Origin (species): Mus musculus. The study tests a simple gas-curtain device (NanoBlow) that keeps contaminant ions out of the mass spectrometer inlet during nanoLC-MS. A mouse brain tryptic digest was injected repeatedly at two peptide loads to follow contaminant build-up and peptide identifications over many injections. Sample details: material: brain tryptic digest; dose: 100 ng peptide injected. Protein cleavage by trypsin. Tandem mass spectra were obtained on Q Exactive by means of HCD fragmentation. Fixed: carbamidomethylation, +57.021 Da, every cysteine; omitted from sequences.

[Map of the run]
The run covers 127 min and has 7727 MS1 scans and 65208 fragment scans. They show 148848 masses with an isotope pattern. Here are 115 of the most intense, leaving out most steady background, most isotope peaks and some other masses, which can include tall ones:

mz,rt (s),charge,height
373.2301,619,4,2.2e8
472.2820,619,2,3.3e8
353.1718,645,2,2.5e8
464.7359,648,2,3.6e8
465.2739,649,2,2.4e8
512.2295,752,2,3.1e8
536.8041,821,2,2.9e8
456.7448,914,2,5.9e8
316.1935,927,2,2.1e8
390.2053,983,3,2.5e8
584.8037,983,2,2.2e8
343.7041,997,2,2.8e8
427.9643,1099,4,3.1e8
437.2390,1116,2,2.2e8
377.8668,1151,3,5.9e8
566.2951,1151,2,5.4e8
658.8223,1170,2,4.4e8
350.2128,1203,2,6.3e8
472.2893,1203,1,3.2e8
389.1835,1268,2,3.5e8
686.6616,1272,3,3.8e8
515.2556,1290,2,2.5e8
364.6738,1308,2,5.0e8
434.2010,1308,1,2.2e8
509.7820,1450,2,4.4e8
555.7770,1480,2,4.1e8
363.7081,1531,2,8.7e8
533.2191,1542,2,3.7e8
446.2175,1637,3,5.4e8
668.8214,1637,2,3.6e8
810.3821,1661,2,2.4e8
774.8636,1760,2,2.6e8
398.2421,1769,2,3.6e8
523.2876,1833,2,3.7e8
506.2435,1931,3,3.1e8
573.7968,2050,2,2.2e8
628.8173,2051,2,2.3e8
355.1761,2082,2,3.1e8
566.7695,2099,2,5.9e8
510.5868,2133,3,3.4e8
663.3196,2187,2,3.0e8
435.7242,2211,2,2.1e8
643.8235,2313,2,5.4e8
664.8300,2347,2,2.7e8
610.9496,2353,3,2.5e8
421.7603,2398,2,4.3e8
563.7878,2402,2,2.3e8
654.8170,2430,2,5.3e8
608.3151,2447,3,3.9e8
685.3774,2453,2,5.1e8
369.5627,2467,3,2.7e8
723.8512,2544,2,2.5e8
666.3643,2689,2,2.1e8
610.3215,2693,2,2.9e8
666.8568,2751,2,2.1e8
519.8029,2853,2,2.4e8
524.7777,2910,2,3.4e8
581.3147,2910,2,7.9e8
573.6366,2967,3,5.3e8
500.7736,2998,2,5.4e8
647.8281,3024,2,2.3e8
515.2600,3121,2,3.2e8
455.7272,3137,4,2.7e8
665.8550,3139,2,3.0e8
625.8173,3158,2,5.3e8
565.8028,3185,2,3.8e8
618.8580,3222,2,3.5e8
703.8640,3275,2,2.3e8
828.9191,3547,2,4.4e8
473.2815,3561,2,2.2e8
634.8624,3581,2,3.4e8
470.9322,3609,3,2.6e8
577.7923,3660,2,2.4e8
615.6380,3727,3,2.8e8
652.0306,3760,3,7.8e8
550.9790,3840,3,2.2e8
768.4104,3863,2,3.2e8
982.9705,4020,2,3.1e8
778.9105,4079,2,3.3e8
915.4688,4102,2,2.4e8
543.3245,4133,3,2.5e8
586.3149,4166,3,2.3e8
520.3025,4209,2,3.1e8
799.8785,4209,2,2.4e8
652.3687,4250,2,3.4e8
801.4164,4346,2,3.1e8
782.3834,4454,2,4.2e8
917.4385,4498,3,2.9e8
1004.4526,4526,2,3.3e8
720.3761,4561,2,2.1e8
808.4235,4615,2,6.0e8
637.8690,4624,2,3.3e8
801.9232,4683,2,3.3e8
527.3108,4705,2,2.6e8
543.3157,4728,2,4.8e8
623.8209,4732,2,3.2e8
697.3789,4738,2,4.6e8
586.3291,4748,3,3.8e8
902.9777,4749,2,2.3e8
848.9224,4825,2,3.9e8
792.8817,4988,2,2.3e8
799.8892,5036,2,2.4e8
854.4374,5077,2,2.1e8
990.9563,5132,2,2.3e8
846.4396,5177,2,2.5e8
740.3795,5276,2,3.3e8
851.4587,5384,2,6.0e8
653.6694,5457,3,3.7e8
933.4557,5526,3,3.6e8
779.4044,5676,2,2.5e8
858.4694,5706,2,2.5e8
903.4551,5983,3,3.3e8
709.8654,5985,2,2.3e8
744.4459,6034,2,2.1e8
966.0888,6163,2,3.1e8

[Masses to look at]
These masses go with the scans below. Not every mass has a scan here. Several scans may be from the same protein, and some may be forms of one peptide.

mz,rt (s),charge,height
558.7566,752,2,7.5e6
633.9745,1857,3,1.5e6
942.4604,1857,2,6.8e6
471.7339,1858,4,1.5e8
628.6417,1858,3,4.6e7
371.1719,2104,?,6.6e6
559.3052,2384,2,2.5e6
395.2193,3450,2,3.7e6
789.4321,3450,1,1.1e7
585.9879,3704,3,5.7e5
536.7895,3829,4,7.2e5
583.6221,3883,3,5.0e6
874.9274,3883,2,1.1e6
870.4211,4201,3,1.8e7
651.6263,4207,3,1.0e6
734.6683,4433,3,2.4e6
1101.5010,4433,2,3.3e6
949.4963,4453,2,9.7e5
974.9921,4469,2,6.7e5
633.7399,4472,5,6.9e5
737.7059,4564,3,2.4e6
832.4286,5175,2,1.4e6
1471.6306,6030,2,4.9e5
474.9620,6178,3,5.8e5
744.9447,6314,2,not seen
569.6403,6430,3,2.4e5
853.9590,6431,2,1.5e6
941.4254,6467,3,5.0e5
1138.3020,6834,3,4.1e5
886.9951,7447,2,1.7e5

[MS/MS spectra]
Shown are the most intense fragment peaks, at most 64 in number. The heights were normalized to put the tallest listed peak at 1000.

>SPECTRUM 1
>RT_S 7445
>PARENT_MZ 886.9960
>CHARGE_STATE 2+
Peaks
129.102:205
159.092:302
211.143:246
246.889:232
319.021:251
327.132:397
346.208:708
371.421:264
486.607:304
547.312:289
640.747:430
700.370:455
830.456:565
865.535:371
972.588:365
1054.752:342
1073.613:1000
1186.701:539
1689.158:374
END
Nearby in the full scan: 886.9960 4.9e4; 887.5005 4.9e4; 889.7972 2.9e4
Interpretation: LPNDFLTSVVDLIGAAK (strong, 90%)
Protein: Connector enhancer of kinase suppressor of ras 2 (Cnksr2, Q80YA9)
Annotation:
m/z 129.102: y1-18
m/z 211.143: b2
m/z 327.132: internal PND
m/z 346.208: y4
m/z 700.370: b6
m/z 830.456: y16^2+
m/z 972.588: y10
m/z 1073.613: y11
m/z 1186.701: y12

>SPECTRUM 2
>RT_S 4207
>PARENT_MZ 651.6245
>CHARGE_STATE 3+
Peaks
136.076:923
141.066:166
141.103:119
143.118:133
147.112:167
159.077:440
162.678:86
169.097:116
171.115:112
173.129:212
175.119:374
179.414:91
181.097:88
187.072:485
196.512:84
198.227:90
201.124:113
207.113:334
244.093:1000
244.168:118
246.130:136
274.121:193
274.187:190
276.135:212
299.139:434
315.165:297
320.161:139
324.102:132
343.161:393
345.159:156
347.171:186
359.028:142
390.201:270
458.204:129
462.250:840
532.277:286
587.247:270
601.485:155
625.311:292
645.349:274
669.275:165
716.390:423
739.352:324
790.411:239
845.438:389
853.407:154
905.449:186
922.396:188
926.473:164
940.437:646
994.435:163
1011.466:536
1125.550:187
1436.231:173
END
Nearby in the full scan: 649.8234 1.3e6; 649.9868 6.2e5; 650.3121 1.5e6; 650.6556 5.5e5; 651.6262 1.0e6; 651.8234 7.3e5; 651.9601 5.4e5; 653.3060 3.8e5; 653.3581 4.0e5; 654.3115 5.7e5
Interpretation: DAGVYYCLASNNYGMVR (very strong, 99%)
Protein: Contactin-1 (Cntn1, P12960)
Annotation:
m/z 136.076: imm. Y
m/z 159.077: a2
m/z 175.119: y1
m/z 187.072: b2
m/z 244.093: b3
m/z 274.121: internal CL
m/z 274.187: y2
m/z 315.165: a4
m/z 320.161: internal GVY
m/z 324.102: internal YC
m/z 343.161: b4
m/z 345.159: internal CLA
m/z 462.250: y4
m/z 625.311: y5
m/z 739.352: y6
m/z 853.407: y7
m/z 940.437: y8
m/z 994.435: y9-17
m/z 1011.466: y9

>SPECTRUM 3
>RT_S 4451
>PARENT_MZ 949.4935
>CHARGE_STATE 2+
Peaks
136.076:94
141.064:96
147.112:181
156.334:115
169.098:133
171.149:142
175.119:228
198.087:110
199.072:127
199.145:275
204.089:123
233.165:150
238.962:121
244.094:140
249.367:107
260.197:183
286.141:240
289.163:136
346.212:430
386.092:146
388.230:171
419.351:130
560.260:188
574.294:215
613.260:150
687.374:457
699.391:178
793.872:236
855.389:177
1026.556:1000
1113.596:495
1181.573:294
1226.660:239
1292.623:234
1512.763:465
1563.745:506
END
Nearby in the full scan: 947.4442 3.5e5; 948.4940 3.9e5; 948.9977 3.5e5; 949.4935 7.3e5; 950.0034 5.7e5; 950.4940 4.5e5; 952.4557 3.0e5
Interpretation: LGSQGGGDLSPLELADVNR (very strong, 99%)
Protein: Protein FAM234B (Fam234b, Q8BYI8)
Annotation:
m/z 175.119: y1
m/z 286.141: internal GDL
m/z 289.163: y2
m/z 388.230: y3
m/z 574.294: y5
m/z 687.374: y6
m/z 855.389: b10-17
m/z 1026.556: y9
m/z 1113.596: y10
m/z 1226.660: y11
m/z 1512.763: y15

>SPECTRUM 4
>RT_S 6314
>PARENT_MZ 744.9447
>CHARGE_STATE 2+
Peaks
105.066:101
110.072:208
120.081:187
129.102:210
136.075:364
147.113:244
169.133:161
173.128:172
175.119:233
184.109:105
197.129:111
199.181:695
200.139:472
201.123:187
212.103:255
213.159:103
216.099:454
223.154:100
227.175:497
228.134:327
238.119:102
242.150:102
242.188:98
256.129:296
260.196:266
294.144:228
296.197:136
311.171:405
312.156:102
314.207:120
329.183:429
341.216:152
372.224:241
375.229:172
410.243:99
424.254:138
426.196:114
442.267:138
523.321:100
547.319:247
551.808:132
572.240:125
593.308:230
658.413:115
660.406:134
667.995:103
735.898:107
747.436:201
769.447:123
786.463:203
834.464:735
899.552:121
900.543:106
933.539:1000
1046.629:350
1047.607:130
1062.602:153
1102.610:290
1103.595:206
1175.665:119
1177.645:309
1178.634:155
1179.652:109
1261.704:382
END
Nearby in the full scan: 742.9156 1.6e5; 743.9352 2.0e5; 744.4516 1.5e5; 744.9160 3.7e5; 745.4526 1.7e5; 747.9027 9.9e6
Interpretation: unassigned
Seems to contain ions of: NPVDYIQGLLDLK (2+, m/z 744.41): y1 147.113, b2 212.103, y2 260.196, b3 311.171, b4 426.196, y6 658.413, y8 899.552, y10 1177.645

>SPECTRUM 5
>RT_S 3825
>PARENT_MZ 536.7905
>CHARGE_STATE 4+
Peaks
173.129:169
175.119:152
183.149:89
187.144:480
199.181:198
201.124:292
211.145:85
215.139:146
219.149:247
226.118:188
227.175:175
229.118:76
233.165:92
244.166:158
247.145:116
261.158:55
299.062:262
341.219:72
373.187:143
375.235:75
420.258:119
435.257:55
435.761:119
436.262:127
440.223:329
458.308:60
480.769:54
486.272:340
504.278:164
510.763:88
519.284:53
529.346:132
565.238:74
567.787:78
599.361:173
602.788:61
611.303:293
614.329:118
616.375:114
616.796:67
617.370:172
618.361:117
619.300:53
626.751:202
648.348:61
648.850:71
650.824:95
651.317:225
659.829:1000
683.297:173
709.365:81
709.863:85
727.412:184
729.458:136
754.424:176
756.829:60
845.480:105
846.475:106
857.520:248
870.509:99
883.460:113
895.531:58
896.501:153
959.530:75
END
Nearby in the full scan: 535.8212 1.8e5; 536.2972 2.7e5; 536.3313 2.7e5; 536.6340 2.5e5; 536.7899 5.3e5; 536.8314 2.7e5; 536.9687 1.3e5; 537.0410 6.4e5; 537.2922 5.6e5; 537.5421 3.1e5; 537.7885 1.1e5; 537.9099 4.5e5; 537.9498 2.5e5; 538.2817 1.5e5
Interpretation: LPQFLQVPSNHEHIEVTR (very strong, 99%)
Protein: Ryanodine receptor 2 (Ryr2, E9Q401)
Annotation:
m/z 173.129: internal VT-28
m/z 175.119: y1
m/z 183.149: a2
m/z 201.124: internal VT
m/z 211.145: b2
m/z 226.118: internal PQ
m/z 229.118: internal EV
m/z 233.165: internal FL-28
m/z 261.158: internal FL
m/z 341.219: internal LQV
m/z 373.187: internal PQF
m/z 375.235: y3
m/z 440.223: y11^3+
m/z 486.272: b4
m/z 504.278: y4
m/z 510.763: y8^2+
m/z 565.238: internal PSNHE
m/z 567.787: y9^2+
m/z 599.361: b5
m/z 602.788: y10-17^2+
m/z 611.303: y10^2+
m/z 614.329: internal PQFLQ
m/z 617.370: y5
m/z 650.824: y11-18^2+
m/z 651.317: y11-17^2+
m/z 659.829: y11^2+
m/z 709.365: y12^2+
m/z 709.863: y12^2+ 13C
m/z 727.412: b6
m/z 754.424: y6
m/z 883.460: y7

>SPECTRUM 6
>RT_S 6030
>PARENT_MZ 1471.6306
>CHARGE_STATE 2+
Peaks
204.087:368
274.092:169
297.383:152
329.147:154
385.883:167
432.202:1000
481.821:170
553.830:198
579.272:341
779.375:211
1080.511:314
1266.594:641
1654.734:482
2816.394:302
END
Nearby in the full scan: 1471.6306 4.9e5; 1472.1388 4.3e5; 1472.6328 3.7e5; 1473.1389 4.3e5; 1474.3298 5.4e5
Interpretation: EPVVNDEMCDVCEVWTAESLFPCR (strong, 90%)
Protein: PHD finger protein 24 (Phf24, Q80TL4)
Annotation:
m/z 329.147: internal VND
m/z 432.202: y3
m/z 579.272: y4
m/z 1080.511: y9
m/z 1266.594: y10
m/z 1654.734: y13

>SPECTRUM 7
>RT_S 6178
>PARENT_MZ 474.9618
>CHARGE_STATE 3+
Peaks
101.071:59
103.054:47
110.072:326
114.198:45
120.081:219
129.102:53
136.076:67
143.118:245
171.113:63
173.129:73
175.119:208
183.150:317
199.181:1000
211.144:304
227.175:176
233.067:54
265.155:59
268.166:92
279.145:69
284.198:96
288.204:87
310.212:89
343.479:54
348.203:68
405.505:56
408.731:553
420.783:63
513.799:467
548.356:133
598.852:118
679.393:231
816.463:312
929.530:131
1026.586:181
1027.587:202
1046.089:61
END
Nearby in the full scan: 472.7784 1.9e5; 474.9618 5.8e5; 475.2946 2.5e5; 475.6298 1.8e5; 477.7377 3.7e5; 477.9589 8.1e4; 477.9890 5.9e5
Interpretation: LIGLPIHMLFLR (very strong, 99%)
Protein: Uncharacterized protein (2310061I04Rik, Q3UM69)
Annotation:
m/z 110.072: imm. H
m/z 120.081: imm. F
m/z 143.118: internal IG-28
m/z 171.113: internal IG
m/z 175.119: y1
m/z 183.150: internal LP-28
m/z 199.181: a2
m/z 211.144: internal LP
m/z 227.175: b2
m/z 268.166: internal GLP
m/z 284.198: b3
m/z 288.204: y2
m/z 348.203: internal PIH
m/z 408.731: y6^2+
m/z 513.799: y8^2+
m/z 548.356: y4
m/z 598.852: y10^2+
m/z 679.393: y5
m/z 816.463: y6
m/z 929.530: y7
m/z 1026.586: y8
m/z 1027.587: y8 13C

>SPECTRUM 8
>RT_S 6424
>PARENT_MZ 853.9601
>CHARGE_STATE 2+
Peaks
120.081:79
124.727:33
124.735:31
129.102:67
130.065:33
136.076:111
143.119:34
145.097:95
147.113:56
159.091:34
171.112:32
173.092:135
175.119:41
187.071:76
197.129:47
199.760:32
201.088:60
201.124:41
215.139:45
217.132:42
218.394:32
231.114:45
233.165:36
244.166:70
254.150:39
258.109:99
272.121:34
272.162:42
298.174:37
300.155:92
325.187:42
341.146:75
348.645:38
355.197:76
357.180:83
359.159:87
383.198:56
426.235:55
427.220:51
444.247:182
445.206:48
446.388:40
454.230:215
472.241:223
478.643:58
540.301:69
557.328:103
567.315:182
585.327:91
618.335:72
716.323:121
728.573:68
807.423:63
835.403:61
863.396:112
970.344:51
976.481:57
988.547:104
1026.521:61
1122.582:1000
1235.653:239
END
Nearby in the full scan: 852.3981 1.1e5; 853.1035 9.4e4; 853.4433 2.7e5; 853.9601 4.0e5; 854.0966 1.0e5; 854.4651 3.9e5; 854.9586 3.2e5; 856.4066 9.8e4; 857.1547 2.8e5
Interpretation: TAEGLLPFAEAEAFLK (strong, 90%)
Protein: MAP7 domain-containing protein 1 (Map7d1, A2AJI0)
Annotation:
m/z 120.081: imm. F
m/z 129.102: y1-18
m/z 143.119: internal GL-28
m/z 145.097: a2
m/z 147.113: y1
m/z 171.112: internal GL
m/z 173.092: b2
m/z 187.071: internal EG
m/z 201.088: internal AE
m/z 258.109: internal AEG
m/z 300.155: internal EGL
m/z 341.146: b4-18
m/z 359.159: b4
m/z 444.247: a5
m/z 445.206: internal PFAE
m/z 454.230: b5-18
m/z 472.241: b5
m/z 557.328: a6
m/z 567.315: b6-18
m/z 585.327: b6
m/z 618.335: y11^2+
m/z 807.423: y7
m/z 1122.582: y10
m/z 1235.653: y11

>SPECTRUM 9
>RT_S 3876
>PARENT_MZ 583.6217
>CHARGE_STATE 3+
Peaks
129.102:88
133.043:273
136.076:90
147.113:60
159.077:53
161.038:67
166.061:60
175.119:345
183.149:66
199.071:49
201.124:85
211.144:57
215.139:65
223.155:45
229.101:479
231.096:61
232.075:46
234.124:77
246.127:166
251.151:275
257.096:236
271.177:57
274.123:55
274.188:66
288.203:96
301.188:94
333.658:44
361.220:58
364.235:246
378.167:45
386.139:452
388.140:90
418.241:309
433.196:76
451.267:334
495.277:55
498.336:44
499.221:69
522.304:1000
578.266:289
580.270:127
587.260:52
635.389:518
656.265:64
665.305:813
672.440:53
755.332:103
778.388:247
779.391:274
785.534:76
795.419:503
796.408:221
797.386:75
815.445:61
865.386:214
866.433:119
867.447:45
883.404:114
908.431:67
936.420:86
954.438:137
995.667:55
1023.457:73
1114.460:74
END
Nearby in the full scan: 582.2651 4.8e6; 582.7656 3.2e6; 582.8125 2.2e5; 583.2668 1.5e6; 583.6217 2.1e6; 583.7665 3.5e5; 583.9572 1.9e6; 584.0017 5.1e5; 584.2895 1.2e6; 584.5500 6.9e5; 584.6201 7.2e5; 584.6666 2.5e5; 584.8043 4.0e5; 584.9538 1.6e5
Interpretation: IHLMGDESACIAYIR (very strong, 99%)
Protein: Calcium/calmodulin-dependent protein kinase type II subunit alpha (Camk2a, P11798)
Annotation:
m/z 133.043: imm. C(cam)
m/z 136.076: imm. Y
m/z 159.077: internal SA
m/z 175.119: y1
m/z 223.155: a2
m/z 232.075: internal AC
m/z 246.127: internal CI-28
m/z 251.151: b2
m/z 271.177: y2-17
m/z 274.123: internal CI
m/z 288.203: y2
m/z 364.235: b3
m/z 433.196: b8-18^2+
m/z 451.267: y3
m/z 495.277: b4
m/z 522.304: y4
m/z 635.389: y5
m/z 778.388: y6-17
m/z 795.419: y6
m/z 865.386: b8-18
m/z 883.404: b8
m/z 936.420: b9-18
m/z 954.438: b9
m/z 1114.460: b10

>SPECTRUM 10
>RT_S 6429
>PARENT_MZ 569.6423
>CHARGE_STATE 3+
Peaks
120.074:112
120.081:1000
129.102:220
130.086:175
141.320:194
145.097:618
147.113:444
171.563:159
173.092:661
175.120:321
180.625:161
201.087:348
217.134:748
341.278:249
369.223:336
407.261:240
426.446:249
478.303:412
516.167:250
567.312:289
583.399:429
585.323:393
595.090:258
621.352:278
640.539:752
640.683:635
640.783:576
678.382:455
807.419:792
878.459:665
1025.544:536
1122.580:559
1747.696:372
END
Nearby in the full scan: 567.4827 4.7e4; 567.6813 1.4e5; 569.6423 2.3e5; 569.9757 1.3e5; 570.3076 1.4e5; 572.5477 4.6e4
Same neutral mass as scan 8, in a different charge state and at about the same time. Recurring here: that scan's b2, b6, y1, y7 and y10.
Interpretation: TAEGLLPFAEAEAFLK (very strong, 99%)
Protein: MAP7 domain-containing protein 1 (Map7d1, A2AJI0)
Annotation:
m/z 120.081: imm. F
m/z 129.102: y1-18
m/z 130.086: y1-17
m/z 145.097: a2
m/z 147.113: y1
m/z 173.092: b2
m/z 201.087: internal AE
m/z 407.261: y3
m/z 478.303: y4
m/z 567.312: b6-18
m/z 585.323: b6
m/z 678.382: y6
m/z 807.419: y7
m/z 878.459: y8
m/z 1025.544: y9
m/z 1122.580: y10

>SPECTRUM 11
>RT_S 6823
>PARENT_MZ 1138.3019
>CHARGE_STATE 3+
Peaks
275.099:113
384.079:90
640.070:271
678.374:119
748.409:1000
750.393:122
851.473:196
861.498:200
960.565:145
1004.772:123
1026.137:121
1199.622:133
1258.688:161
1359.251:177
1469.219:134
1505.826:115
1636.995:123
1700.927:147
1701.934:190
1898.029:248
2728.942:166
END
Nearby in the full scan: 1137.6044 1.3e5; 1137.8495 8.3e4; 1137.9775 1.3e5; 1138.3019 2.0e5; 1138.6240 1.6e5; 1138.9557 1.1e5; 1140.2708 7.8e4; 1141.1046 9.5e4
Interpretation: DLLGPTVSLTQAAFTPVPVDTSQ[Deamidated]IVLPPHLER (weak, 40%) or DLLGPTVSLTQAAFTPVPVDTSQIVLPPHLER picked at isotope +1 (very weak, 15%) or another sequence or form (weak, 45%)
The 1 Da shift has two readings: isotope or deamidation.
Protein: Ryanodine receptor 2 (Ryr2, E9Q401), if the peptide is right
Annotation, assuming the first:
m/z 678.374: b7-18
m/z 748.409: y6
m/z 851.473: y15^2+
m/z 861.498: y7
m/z 960.565: y8
m/z 1199.622: y22-18^2+
m/z 1359.251: y25^2+
m/z 1505.826: y13
m/z 1701.934: y15
m/z 1898.029: y17

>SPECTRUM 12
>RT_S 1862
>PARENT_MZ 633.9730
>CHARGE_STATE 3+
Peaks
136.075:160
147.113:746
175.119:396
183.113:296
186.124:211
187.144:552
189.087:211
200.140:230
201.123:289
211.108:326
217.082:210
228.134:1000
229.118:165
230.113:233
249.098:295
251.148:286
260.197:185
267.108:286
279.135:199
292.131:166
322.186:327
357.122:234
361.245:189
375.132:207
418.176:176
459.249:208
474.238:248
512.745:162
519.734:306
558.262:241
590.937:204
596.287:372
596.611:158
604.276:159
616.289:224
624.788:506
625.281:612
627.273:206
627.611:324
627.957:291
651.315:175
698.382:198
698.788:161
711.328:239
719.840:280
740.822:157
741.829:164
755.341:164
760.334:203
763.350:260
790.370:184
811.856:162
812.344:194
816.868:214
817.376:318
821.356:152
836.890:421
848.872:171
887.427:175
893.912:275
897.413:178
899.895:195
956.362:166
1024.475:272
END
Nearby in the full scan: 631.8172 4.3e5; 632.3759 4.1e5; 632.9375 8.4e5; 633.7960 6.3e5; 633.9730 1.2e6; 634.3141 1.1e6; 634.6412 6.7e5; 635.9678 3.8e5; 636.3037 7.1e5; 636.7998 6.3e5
Interpretation: LNFSHGTH[Oxidation]EYHAETIK (weak, 40%) or LNFSH[Oxidation]GTHEYHAETIK (very weak, 25%) or another sequence or form (very weak, 35%)
The doubt is over which residue is modified.
Protein: Pyruvate kinase PKM (Pkm, P52480), if the peptide is right
Annotation, assuming the first:
m/z 136.075: imm. Y
m/z 147.113: y1
m/z 200.140: a2
m/z 211.108: b2-17
m/z 228.134: b2
m/z 260.197: y2
m/z 361.245: y3
m/z 558.262: y14^3+
m/z 651.315: y11^2+
m/z 698.382: y6
m/z 711.328: y12-17^2+
m/z 719.840: y12^2+
m/z 763.350: y13^2+
m/z 811.856: b14-18^2+
m/z 812.344: b14-17^2+
m/z 836.890: y14^2+
m/z 893.912: y15^2+

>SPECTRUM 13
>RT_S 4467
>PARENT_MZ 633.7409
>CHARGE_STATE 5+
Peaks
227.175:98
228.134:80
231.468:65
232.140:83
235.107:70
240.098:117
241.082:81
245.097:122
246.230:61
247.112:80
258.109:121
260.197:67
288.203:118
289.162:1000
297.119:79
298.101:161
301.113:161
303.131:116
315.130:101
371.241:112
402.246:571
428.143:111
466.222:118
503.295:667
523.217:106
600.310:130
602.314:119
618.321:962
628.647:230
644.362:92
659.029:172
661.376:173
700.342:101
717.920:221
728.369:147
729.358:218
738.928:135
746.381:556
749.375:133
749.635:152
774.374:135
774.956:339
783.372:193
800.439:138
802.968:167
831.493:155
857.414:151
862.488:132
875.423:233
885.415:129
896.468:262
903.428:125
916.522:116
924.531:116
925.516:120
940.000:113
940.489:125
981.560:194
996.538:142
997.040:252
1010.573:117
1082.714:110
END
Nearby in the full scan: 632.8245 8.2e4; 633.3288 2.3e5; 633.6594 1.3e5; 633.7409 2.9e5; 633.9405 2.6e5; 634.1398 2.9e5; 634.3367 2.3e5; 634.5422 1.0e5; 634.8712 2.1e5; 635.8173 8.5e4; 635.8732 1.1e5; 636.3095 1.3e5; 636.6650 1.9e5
Interpretation: GSGENLAAWHPIKPHGILILGQEQDTLGGR (strong, 90%)
Protein: Neuronal pentraxin receptor (Nptxr, Q99J85)
Annotation:
m/z 227.175: internal IL
m/z 228.134: internal NL
m/z 232.140: y2
m/z 240.098: internal QE-18
m/z 258.109: internal QE
m/z 289.162: y3
m/z 297.119: internal GQE-18
m/z 301.113: internal GEN
m/z 315.130: internal GQE
m/z 402.246: y4
m/z 428.143: b5-17
m/z 466.222: internal AAWH
m/z 503.295: y5
m/z 600.310: y6-18
m/z 618.321: y6
m/z 728.369: y7-18
m/z 729.358: y7-17
m/z 746.381: y7
m/z 857.414: y8-18
m/z 875.423: y8
m/z 940.000: b18^2+
m/z 996.538: b19^2+
m/z 997.040: b19^2+ 13C

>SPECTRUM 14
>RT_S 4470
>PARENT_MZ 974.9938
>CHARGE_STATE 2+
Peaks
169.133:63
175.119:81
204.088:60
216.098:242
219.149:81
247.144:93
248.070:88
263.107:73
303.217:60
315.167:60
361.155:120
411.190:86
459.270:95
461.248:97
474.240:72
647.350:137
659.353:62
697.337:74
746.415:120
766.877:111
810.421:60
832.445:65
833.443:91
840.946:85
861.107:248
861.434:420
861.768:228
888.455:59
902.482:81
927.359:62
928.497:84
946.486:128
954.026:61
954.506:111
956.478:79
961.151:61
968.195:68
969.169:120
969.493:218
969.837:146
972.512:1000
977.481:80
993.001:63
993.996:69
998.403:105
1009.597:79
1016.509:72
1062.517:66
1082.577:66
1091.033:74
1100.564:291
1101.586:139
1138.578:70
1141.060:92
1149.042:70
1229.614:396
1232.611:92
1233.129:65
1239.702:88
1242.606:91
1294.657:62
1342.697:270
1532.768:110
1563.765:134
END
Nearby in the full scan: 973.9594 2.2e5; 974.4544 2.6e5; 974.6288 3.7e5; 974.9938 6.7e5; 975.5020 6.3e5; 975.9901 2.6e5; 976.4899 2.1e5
Interpretation: FVSCLLEQPEVSVTGAGR (very strong, 99%)
Protein: Rab3 GTPase-activating protein catalytic subunit (Rab3gap1, Q80UJ7)
Annotation:
m/z 175.119: y1
m/z 219.149: a2
m/z 247.144: b2
m/z 361.155: internal SCL
m/z 461.248: y5
m/z 474.240: internal SCLL
m/z 647.350: y7
m/z 746.415: y8
m/z 954.506: y10-18
m/z 972.512: y10
m/z 977.481: b8
m/z 1100.564: y11
m/z 1229.614: y12
m/z 1342.697: y13

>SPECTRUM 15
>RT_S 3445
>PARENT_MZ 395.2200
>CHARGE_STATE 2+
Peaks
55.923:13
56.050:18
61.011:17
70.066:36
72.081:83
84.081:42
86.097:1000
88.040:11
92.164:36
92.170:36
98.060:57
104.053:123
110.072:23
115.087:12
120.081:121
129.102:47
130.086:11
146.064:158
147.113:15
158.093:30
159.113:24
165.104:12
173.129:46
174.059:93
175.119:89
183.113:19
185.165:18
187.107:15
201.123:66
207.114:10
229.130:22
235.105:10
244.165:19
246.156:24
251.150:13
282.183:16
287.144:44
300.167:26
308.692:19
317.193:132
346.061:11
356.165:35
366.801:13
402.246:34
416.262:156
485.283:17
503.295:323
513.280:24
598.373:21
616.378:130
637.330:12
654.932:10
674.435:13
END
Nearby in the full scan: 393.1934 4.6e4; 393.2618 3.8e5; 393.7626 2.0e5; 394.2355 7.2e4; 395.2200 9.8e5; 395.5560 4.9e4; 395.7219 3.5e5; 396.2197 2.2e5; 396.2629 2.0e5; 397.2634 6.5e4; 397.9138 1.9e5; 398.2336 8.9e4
Interpretation: [Acetyl]-MLSVAAR (very strong, 99%)
Protein: Cytochrome b-c1 complex subunit Rieske, mitochondrial (Uqcrfs1, Q9CR68)
Annotation:
m/z 72.081: imm. V
m/z 86.097: imm. L/I
m/z 104.053: imm. M
m/z 146.064: a1
m/z 158.093: y1-17
m/z 159.113: internal SV-28
m/z 173.129: internal LS-28
m/z 174.059: b1
m/z 175.119: y1
m/z 183.113: internal LS-18
m/z 187.107: internal SV
m/z 201.123: internal LS
m/z 229.130: y2-17
m/z 246.156: y2
m/z 287.144: b2
m/z 300.167: y3-17
m/z 308.692: y6^2+
m/z 317.193: y3
m/z 356.165: b3-18
m/z 416.262: y4
m/z 485.283: y5-18
m/z 503.295: y5
m/z 598.373: y6-18
m/z 616.378: y6

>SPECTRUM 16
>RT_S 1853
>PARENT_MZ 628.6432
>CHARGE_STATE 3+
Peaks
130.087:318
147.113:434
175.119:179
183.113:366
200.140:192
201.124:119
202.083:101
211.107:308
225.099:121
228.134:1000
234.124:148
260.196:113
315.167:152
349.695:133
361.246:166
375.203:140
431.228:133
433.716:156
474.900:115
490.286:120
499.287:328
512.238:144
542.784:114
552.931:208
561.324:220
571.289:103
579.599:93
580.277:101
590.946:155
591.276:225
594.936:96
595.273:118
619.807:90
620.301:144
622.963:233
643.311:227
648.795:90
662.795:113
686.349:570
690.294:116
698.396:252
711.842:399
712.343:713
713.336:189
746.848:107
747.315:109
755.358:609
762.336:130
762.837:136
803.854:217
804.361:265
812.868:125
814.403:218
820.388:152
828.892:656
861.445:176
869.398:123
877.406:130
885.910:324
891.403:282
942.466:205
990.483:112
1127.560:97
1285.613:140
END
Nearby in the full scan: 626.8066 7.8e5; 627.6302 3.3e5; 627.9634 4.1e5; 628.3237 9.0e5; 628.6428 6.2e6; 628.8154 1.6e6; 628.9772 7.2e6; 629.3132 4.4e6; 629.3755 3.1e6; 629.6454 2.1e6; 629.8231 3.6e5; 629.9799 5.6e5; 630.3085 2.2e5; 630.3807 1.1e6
Interpretation: LNFSHGTHEYHAETIK (very strong, 99%)
Protein: Pyruvate kinase PKM (Pkm, P52480)
Annotation:
m/z 130.087: y1-17
m/z 147.113: y1
m/z 200.140: a2
m/z 211.107: b2-17
m/z 225.099: internal SH
m/z 228.134: b2
m/z 260.196: y2
m/z 349.695: y6^2+
m/z 361.246: y3
m/z 375.203: b3
m/z 431.228: y7^2+
m/z 490.286: y4
m/z 512.238: b9^2+
m/z 552.931: y14^3+
m/z 561.324: y5
m/z 590.946: y15^3+
m/z 591.276: y15^3+ 13C
m/z 622.963: p-17^3+
m/z 643.311: y11^2+
m/z 711.842: y12^2+
m/z 746.848: y13-17^2+
m/z 755.358: y13^2+
m/z 762.336: b13^2+
m/z 762.837: b13^2+ 13C
m/z 803.854: b14-18^2+
m/z 804.361: b14-18^2+ 13C
m/z 812.868: b14^2+
m/z 828.892: y14^2+
m/z 861.445: y7
m/z 869.398: b15^2+
m/z 885.910: y15^2+
m/z 990.483: y8
m/z 1127.560: y9
m/z 1285.613: y11

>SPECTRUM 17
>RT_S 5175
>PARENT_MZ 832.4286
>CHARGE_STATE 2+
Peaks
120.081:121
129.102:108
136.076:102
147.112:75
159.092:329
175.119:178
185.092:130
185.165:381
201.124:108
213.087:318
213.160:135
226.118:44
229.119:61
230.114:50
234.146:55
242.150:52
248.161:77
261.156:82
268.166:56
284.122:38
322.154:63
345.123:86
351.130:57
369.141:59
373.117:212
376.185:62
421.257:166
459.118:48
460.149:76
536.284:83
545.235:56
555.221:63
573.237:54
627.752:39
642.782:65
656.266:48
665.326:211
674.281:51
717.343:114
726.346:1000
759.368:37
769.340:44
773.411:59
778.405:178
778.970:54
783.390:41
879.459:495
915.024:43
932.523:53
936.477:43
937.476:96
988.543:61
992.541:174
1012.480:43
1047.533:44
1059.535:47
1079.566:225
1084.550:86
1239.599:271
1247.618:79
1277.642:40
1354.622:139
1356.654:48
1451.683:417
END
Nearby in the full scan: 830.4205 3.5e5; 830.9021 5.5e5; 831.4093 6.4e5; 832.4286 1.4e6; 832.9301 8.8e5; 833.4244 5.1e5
Interpretation: VIPDCSLTLEDFVR (very strong, 99%)
Protein: PHD finger protein 24 (Phf24, Q80TL4)
Annotation:
m/z 120.081: imm. F
m/z 175.119: y1
m/z 185.092: internal PD-28
m/z 185.165: a2
m/z 201.124: internal SL
m/z 213.087: internal PD
m/z 213.160: b2
m/z 373.117: internal PDC
m/z 421.257: y3
m/z 460.149: internal PDCS
m/z 536.284: y4
m/z 573.237: internal PDCSL
m/z 665.326: y5
m/z 674.281: internal PDCSLT
m/z 717.343: y12-18^2+
m/z 726.346: y12^2+
m/z 778.405: y6
m/z 879.459: y7
m/z 992.541: y8
m/z 1079.566: y9
m/z 1239.599: y10
m/z 1354.622: y11
m/z 1451.683: y12

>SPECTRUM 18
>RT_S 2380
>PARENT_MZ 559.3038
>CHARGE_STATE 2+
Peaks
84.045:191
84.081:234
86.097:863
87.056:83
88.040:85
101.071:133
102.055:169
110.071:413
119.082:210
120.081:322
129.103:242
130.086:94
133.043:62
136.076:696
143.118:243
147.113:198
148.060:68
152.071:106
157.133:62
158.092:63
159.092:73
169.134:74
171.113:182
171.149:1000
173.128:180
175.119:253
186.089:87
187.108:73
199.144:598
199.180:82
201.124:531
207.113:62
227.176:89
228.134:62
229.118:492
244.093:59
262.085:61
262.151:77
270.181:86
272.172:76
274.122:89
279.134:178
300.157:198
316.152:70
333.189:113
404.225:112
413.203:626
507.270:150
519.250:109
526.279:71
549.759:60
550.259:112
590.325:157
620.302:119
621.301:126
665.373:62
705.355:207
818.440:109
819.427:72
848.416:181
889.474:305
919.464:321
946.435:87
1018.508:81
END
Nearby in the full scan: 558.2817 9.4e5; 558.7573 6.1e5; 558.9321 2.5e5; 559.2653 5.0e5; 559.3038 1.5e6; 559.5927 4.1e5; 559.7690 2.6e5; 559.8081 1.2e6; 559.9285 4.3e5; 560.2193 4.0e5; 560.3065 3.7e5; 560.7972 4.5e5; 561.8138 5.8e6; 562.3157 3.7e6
Interpretation: unassigned

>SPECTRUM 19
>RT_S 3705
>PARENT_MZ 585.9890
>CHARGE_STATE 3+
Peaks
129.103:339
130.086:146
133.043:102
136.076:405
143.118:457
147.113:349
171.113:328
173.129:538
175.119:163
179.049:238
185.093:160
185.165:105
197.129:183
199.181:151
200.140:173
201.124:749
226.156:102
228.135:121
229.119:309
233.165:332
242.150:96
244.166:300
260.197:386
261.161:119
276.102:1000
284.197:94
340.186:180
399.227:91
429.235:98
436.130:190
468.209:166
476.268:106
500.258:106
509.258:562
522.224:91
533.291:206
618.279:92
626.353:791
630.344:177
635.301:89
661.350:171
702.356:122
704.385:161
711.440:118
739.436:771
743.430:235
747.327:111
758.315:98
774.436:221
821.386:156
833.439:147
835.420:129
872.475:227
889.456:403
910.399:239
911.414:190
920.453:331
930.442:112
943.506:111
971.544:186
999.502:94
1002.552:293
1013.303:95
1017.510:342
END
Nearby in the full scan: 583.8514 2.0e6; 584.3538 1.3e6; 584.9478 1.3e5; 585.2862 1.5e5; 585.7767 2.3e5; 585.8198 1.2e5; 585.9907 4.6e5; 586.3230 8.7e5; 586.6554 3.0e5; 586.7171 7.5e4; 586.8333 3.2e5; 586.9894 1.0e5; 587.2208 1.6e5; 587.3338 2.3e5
Interpretation: KPLESALPSEDLTDLK (very strong, 99%)
Protein: Ryanodine receptor 2 (Ryr2, E9Q401)
Annotation:
m/z 129.103: y1-18
m/z 130.086: y1-17
m/z 147.113: y1
m/z 226.156: b2
m/z 260.197: y2
m/z 340.186: internal PLE
m/z 476.268: y4
m/z 500.258: y9-18^2+
m/z 509.258: y9^2+
m/z 626.353: b6
m/z 704.385: y6
m/z 711.440: a7
m/z 739.436: b7
m/z 920.453: y8
m/z 999.502: y9-18
m/z 1017.510: y9
Probable second peptide in the scan: SLVEIADTVPK (2+, m/z 586.34): b2 201.124, y2 244.166, b4 429.235, y6 630.344, y7 743.430, y8 872.475, y9 971.544

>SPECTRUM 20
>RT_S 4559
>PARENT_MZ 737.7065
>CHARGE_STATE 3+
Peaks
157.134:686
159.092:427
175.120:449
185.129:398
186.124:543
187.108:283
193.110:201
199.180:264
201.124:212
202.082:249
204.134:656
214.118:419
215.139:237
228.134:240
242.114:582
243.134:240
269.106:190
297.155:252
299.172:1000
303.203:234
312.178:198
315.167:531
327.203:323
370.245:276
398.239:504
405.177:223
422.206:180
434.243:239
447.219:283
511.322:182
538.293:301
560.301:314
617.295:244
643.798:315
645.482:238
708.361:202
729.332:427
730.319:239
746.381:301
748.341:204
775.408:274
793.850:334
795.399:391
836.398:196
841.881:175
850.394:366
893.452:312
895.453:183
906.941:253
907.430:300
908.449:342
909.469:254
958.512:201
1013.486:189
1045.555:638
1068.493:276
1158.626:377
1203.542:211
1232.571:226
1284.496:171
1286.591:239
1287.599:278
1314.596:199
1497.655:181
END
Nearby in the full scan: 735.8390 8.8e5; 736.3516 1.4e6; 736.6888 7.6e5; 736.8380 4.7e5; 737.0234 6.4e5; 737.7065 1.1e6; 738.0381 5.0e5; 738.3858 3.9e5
Interpretation: AINVLLEGNPDTHSWEMVGK picked at isotope +1 (strong, 90%)
Annotation:
m/z 157.134: a2
m/z 159.092: imm. W
m/z 185.129: b2
m/z 186.124: y2-18
m/z 187.108: y2-17
m/z 204.134: y2
m/z 299.172: b3
m/z 303.203: y3
m/z 327.203: internal INV
m/z 370.245: a4
m/z 398.239: b4
m/z 434.243: y4
m/z 511.322: b5
m/z 643.798: y11^2+
m/z 729.332: y13^2+
m/z 793.850: y14^2+
m/z 836.398: y7
m/z 841.881: y15-17^2+
m/z 850.394: y15^2+
m/z 906.941: y16^2+
m/z 1013.486: y18^2+
m/z 1286.591: y11
m/z 1287.599: y11 13C

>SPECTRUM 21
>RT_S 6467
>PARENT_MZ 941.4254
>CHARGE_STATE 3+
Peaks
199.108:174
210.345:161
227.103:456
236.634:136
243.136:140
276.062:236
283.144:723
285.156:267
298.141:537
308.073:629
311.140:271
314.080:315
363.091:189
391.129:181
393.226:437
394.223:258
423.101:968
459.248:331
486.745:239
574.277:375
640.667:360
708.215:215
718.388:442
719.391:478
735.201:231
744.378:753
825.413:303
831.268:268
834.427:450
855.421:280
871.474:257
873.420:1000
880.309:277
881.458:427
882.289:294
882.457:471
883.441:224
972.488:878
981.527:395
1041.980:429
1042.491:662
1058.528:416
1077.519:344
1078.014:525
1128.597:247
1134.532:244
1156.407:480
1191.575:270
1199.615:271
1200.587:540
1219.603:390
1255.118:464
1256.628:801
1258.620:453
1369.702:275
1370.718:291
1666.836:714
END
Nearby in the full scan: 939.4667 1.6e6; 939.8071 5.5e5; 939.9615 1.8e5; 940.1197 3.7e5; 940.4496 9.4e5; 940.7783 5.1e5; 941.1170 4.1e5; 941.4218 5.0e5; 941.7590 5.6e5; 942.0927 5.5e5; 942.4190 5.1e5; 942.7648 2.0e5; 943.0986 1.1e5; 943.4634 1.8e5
Interpretation: M[Oxidation]CDPGMTAFEPEALGNLVEGLDFHR (very strong, 99%)
Protein: Calcium/calmodulin-dependent protein kinase type II subunit alpha (Camk2a, P11798)
Annotation:
m/z 199.108: internal EP-28
m/z 227.103: internal EP
m/z 276.062: internal CD
m/z 285.156: internal LGN
m/z 298.141: internal PEA
m/z 308.073: b2
m/z 423.101: b3
m/z 459.248: y3
m/z 486.745: y8^2+
m/z 574.277: y4
m/z 708.215: b6
m/z 744.378: y6
m/z 825.413: y15-17^2+
m/z 855.421: y7-18
m/z 873.420: y7
m/z 880.309: b8
m/z 972.488: y8
m/z 1156.407: b10
m/z 1191.575: y22-18^2+
m/z 1199.615: y10
m/z 1200.587: y22^2+
m/z 1256.628: y11
m/z 1369.702: y12
m/z 1370.718: y12 13C
m/z 1666.836: y15

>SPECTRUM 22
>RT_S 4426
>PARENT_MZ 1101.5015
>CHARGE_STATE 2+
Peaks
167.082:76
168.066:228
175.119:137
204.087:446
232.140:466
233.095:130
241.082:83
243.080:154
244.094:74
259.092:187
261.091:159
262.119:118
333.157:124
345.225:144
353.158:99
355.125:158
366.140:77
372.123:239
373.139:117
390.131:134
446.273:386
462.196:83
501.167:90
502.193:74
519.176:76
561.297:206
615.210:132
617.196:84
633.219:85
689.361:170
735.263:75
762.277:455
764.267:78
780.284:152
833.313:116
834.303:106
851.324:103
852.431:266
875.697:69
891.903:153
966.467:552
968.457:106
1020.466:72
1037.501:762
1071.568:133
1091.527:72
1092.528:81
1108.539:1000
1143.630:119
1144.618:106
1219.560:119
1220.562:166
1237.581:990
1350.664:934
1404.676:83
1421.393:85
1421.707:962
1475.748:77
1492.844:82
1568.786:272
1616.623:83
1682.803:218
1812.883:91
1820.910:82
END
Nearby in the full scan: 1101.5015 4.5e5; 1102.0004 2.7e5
Interpretation: EMEENFALEAANYQDTIGR picked at isotope +1 (strong, 90%)
Protein: Vimentin (Vim, P20152)
Annotation:
m/z 175.119: y1
m/z 232.140: y2
m/z 233.095: a2
m/z 241.082: internal EE-18
m/z 243.080: b2-18
m/z 244.094: internal EN
m/z 259.092: internal EE
m/z 261.091: b2
m/z 262.119: internal NF
m/z 333.157: internal NFA
m/z 345.225: y3
m/z 355.125: internal EEN-18
m/z 372.123: b3-18
m/z 373.139: internal EEN
m/z 390.131: b3
m/z 446.273: y4
m/z 462.196: internal ENFA
m/z 501.167: b4-18
m/z 519.176: b4
m/z 561.297: y5
m/z 615.210: b5-18
m/z 633.219: b5
m/z 689.361: y6
m/z 762.277: b6-18
m/z 780.284: b6
m/z 833.313: b7-18
m/z 834.303: b7-17
m/z 851.324: b7
m/z 852.431: y7
m/z 966.467: y8
m/z 1020.466: y9-17
m/z 1037.501: y9
m/z 1108.539: y10
m/z 1219.560: y11-18
m/z 1220.562: y11-17
m/z 1237.581: y11
m/z 1350.664: y12
m/z 1404.676: y13-17
m/z 1421.707: y13
m/z 1568.786: y14
m/z 1682.803: y15

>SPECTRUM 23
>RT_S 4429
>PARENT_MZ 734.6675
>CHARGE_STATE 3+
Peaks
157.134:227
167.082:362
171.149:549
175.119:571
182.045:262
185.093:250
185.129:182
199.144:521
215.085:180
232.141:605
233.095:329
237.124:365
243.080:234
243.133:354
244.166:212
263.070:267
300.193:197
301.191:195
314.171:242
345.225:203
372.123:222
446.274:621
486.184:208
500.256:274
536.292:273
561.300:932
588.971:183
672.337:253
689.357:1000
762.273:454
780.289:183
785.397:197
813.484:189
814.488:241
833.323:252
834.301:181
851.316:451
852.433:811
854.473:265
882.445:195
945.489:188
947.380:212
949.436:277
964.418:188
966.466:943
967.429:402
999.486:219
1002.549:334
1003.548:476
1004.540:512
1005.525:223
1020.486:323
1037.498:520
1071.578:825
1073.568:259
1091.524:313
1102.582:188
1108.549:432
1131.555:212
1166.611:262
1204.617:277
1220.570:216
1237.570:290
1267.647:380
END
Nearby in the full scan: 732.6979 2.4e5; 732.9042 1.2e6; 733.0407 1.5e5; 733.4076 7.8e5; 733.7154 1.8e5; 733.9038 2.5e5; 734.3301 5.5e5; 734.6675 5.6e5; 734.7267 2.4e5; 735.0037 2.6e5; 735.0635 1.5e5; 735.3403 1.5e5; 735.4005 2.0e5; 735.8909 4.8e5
Interpretation: EMEENFALEAANYQDTIGR picked at isotope +1 (strong, 90%)
Protein: Vimentin (Vim, P20152)
Annotation:
m/z 157.134: internal AL-28
m/z 175.119: y1
m/z 185.129: internal AL
m/z 232.141: y2
m/z 233.095: a2
m/z 243.080: b2-18
m/z 243.133: internal LE
m/z 314.171: internal ALE
m/z 345.225: y3
m/z 372.123: b3-18
m/z 446.274: y4
m/z 561.300: y5
m/z 672.337: y6-17
m/z 689.357: y6
m/z 762.273: b6-18
m/z 780.289: b6
m/z 833.323: b7-18
m/z 834.301: b7-17
m/z 851.316: b7
m/z 852.433: y7
m/z 947.380: b8-17
m/z 949.436: y8-17
m/z 964.418: b8
m/z 966.466: y8
m/z 1020.486: y9-17
m/z 1037.498: y9
m/z 1091.524: y10-17
m/z 1108.549: y10
m/z 1220.570: y11-17
m/z 1237.570: y11

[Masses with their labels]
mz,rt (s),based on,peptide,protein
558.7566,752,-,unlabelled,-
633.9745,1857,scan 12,LNFSHGTH[Oxidation]EYHAETIK (only a guess),"Pkm, if the peptide is right"
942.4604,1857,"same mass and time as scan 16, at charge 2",LNFSHGTHEYHAETIK,Pkm
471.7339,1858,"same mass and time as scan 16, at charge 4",LNFSHGTHEYHAETIK,Pkm
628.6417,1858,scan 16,LNFSHGTHEYHAETIK,Pkm
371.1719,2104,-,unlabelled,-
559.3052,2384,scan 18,unlabelled,-
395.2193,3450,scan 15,[Acetyl]-MLSVAAR,Uqcrfs1
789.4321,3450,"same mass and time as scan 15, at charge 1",[Acetyl]-MLSVAAR,Uqcrfs1
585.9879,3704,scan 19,KPLESALPSEDLTDLK,Ryr2
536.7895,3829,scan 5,LPQFLQVPSNHEHIEVTR,Ryr2
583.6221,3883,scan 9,IHLMGDESACIAYIR,Camk2a
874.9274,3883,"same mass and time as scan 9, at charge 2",IHLMGDESACIAYIR,Camk2a
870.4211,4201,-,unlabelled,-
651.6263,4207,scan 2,DAGVYYCLASNNYGMVR,Cntn1
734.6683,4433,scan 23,EMEENFALEAANYQDTIGR picked at isotope +1,Vim
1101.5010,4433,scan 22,EMEENFALEAANYQDTIGR picked at isotope +1,Vim
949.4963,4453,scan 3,LGSQGGGDLSPLELADVNR,Fam234b
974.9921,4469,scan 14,FVSCLLEQPEVSVTGAGR,Rab3gap1
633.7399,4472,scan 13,GSGENLAAWHPIKPHGILILGQEQDTLGGR,Nptxr
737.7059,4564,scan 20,AINVLLEGNPDTHSWEMVGK picked at isotope +1,-
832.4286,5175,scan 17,VIPDCSLTLEDFVR,Phf24
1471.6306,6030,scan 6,EPVVNDEMCDVCEVWTAESLFPCR,Phf24
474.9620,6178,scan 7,LIGLPIHMLFLR,Uncharacterized protein (Q3UM69)
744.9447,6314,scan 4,unlabelled,-
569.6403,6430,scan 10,TAEGLLPFAEAEAFLK,Map7d1
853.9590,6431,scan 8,TAEGLLPFAEAEAFLK,Map7d1
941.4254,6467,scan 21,M[Oxidation]CDPGMTAFEPEALGNLVEGLDFHR,Camk2a
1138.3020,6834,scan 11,DLLGPTVSLTQAAFTPVPVDTSQ[Deamidated]IVLPPHLER (only a guess),"Ryr2, if the peptide is right"
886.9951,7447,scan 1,LPNDFLTSVVDLIGAAK,Cnksr2

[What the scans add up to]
- Scans 5 and 19: 2 peptides of Ryanodine receptor 2 (Ryr2, E9Q401). These scans cover residues 1255-1272 and 4351-4366 of its 4966 residues. Scan 11 may belong here too.
- Scans 6 and 17: 2 peptides of PHD finger protein 24 (Phf24, Q80TL4). These scans cover residues 125-148 and 212-225 of its 400 residues.
- Scans 9 and 21: 2 peptides of Calcium/calmodulin-dependent protein kinase type II subunit alpha (Camk2a, P11798). These scans cover residues 372-396 and 419-433 of its 478 residues.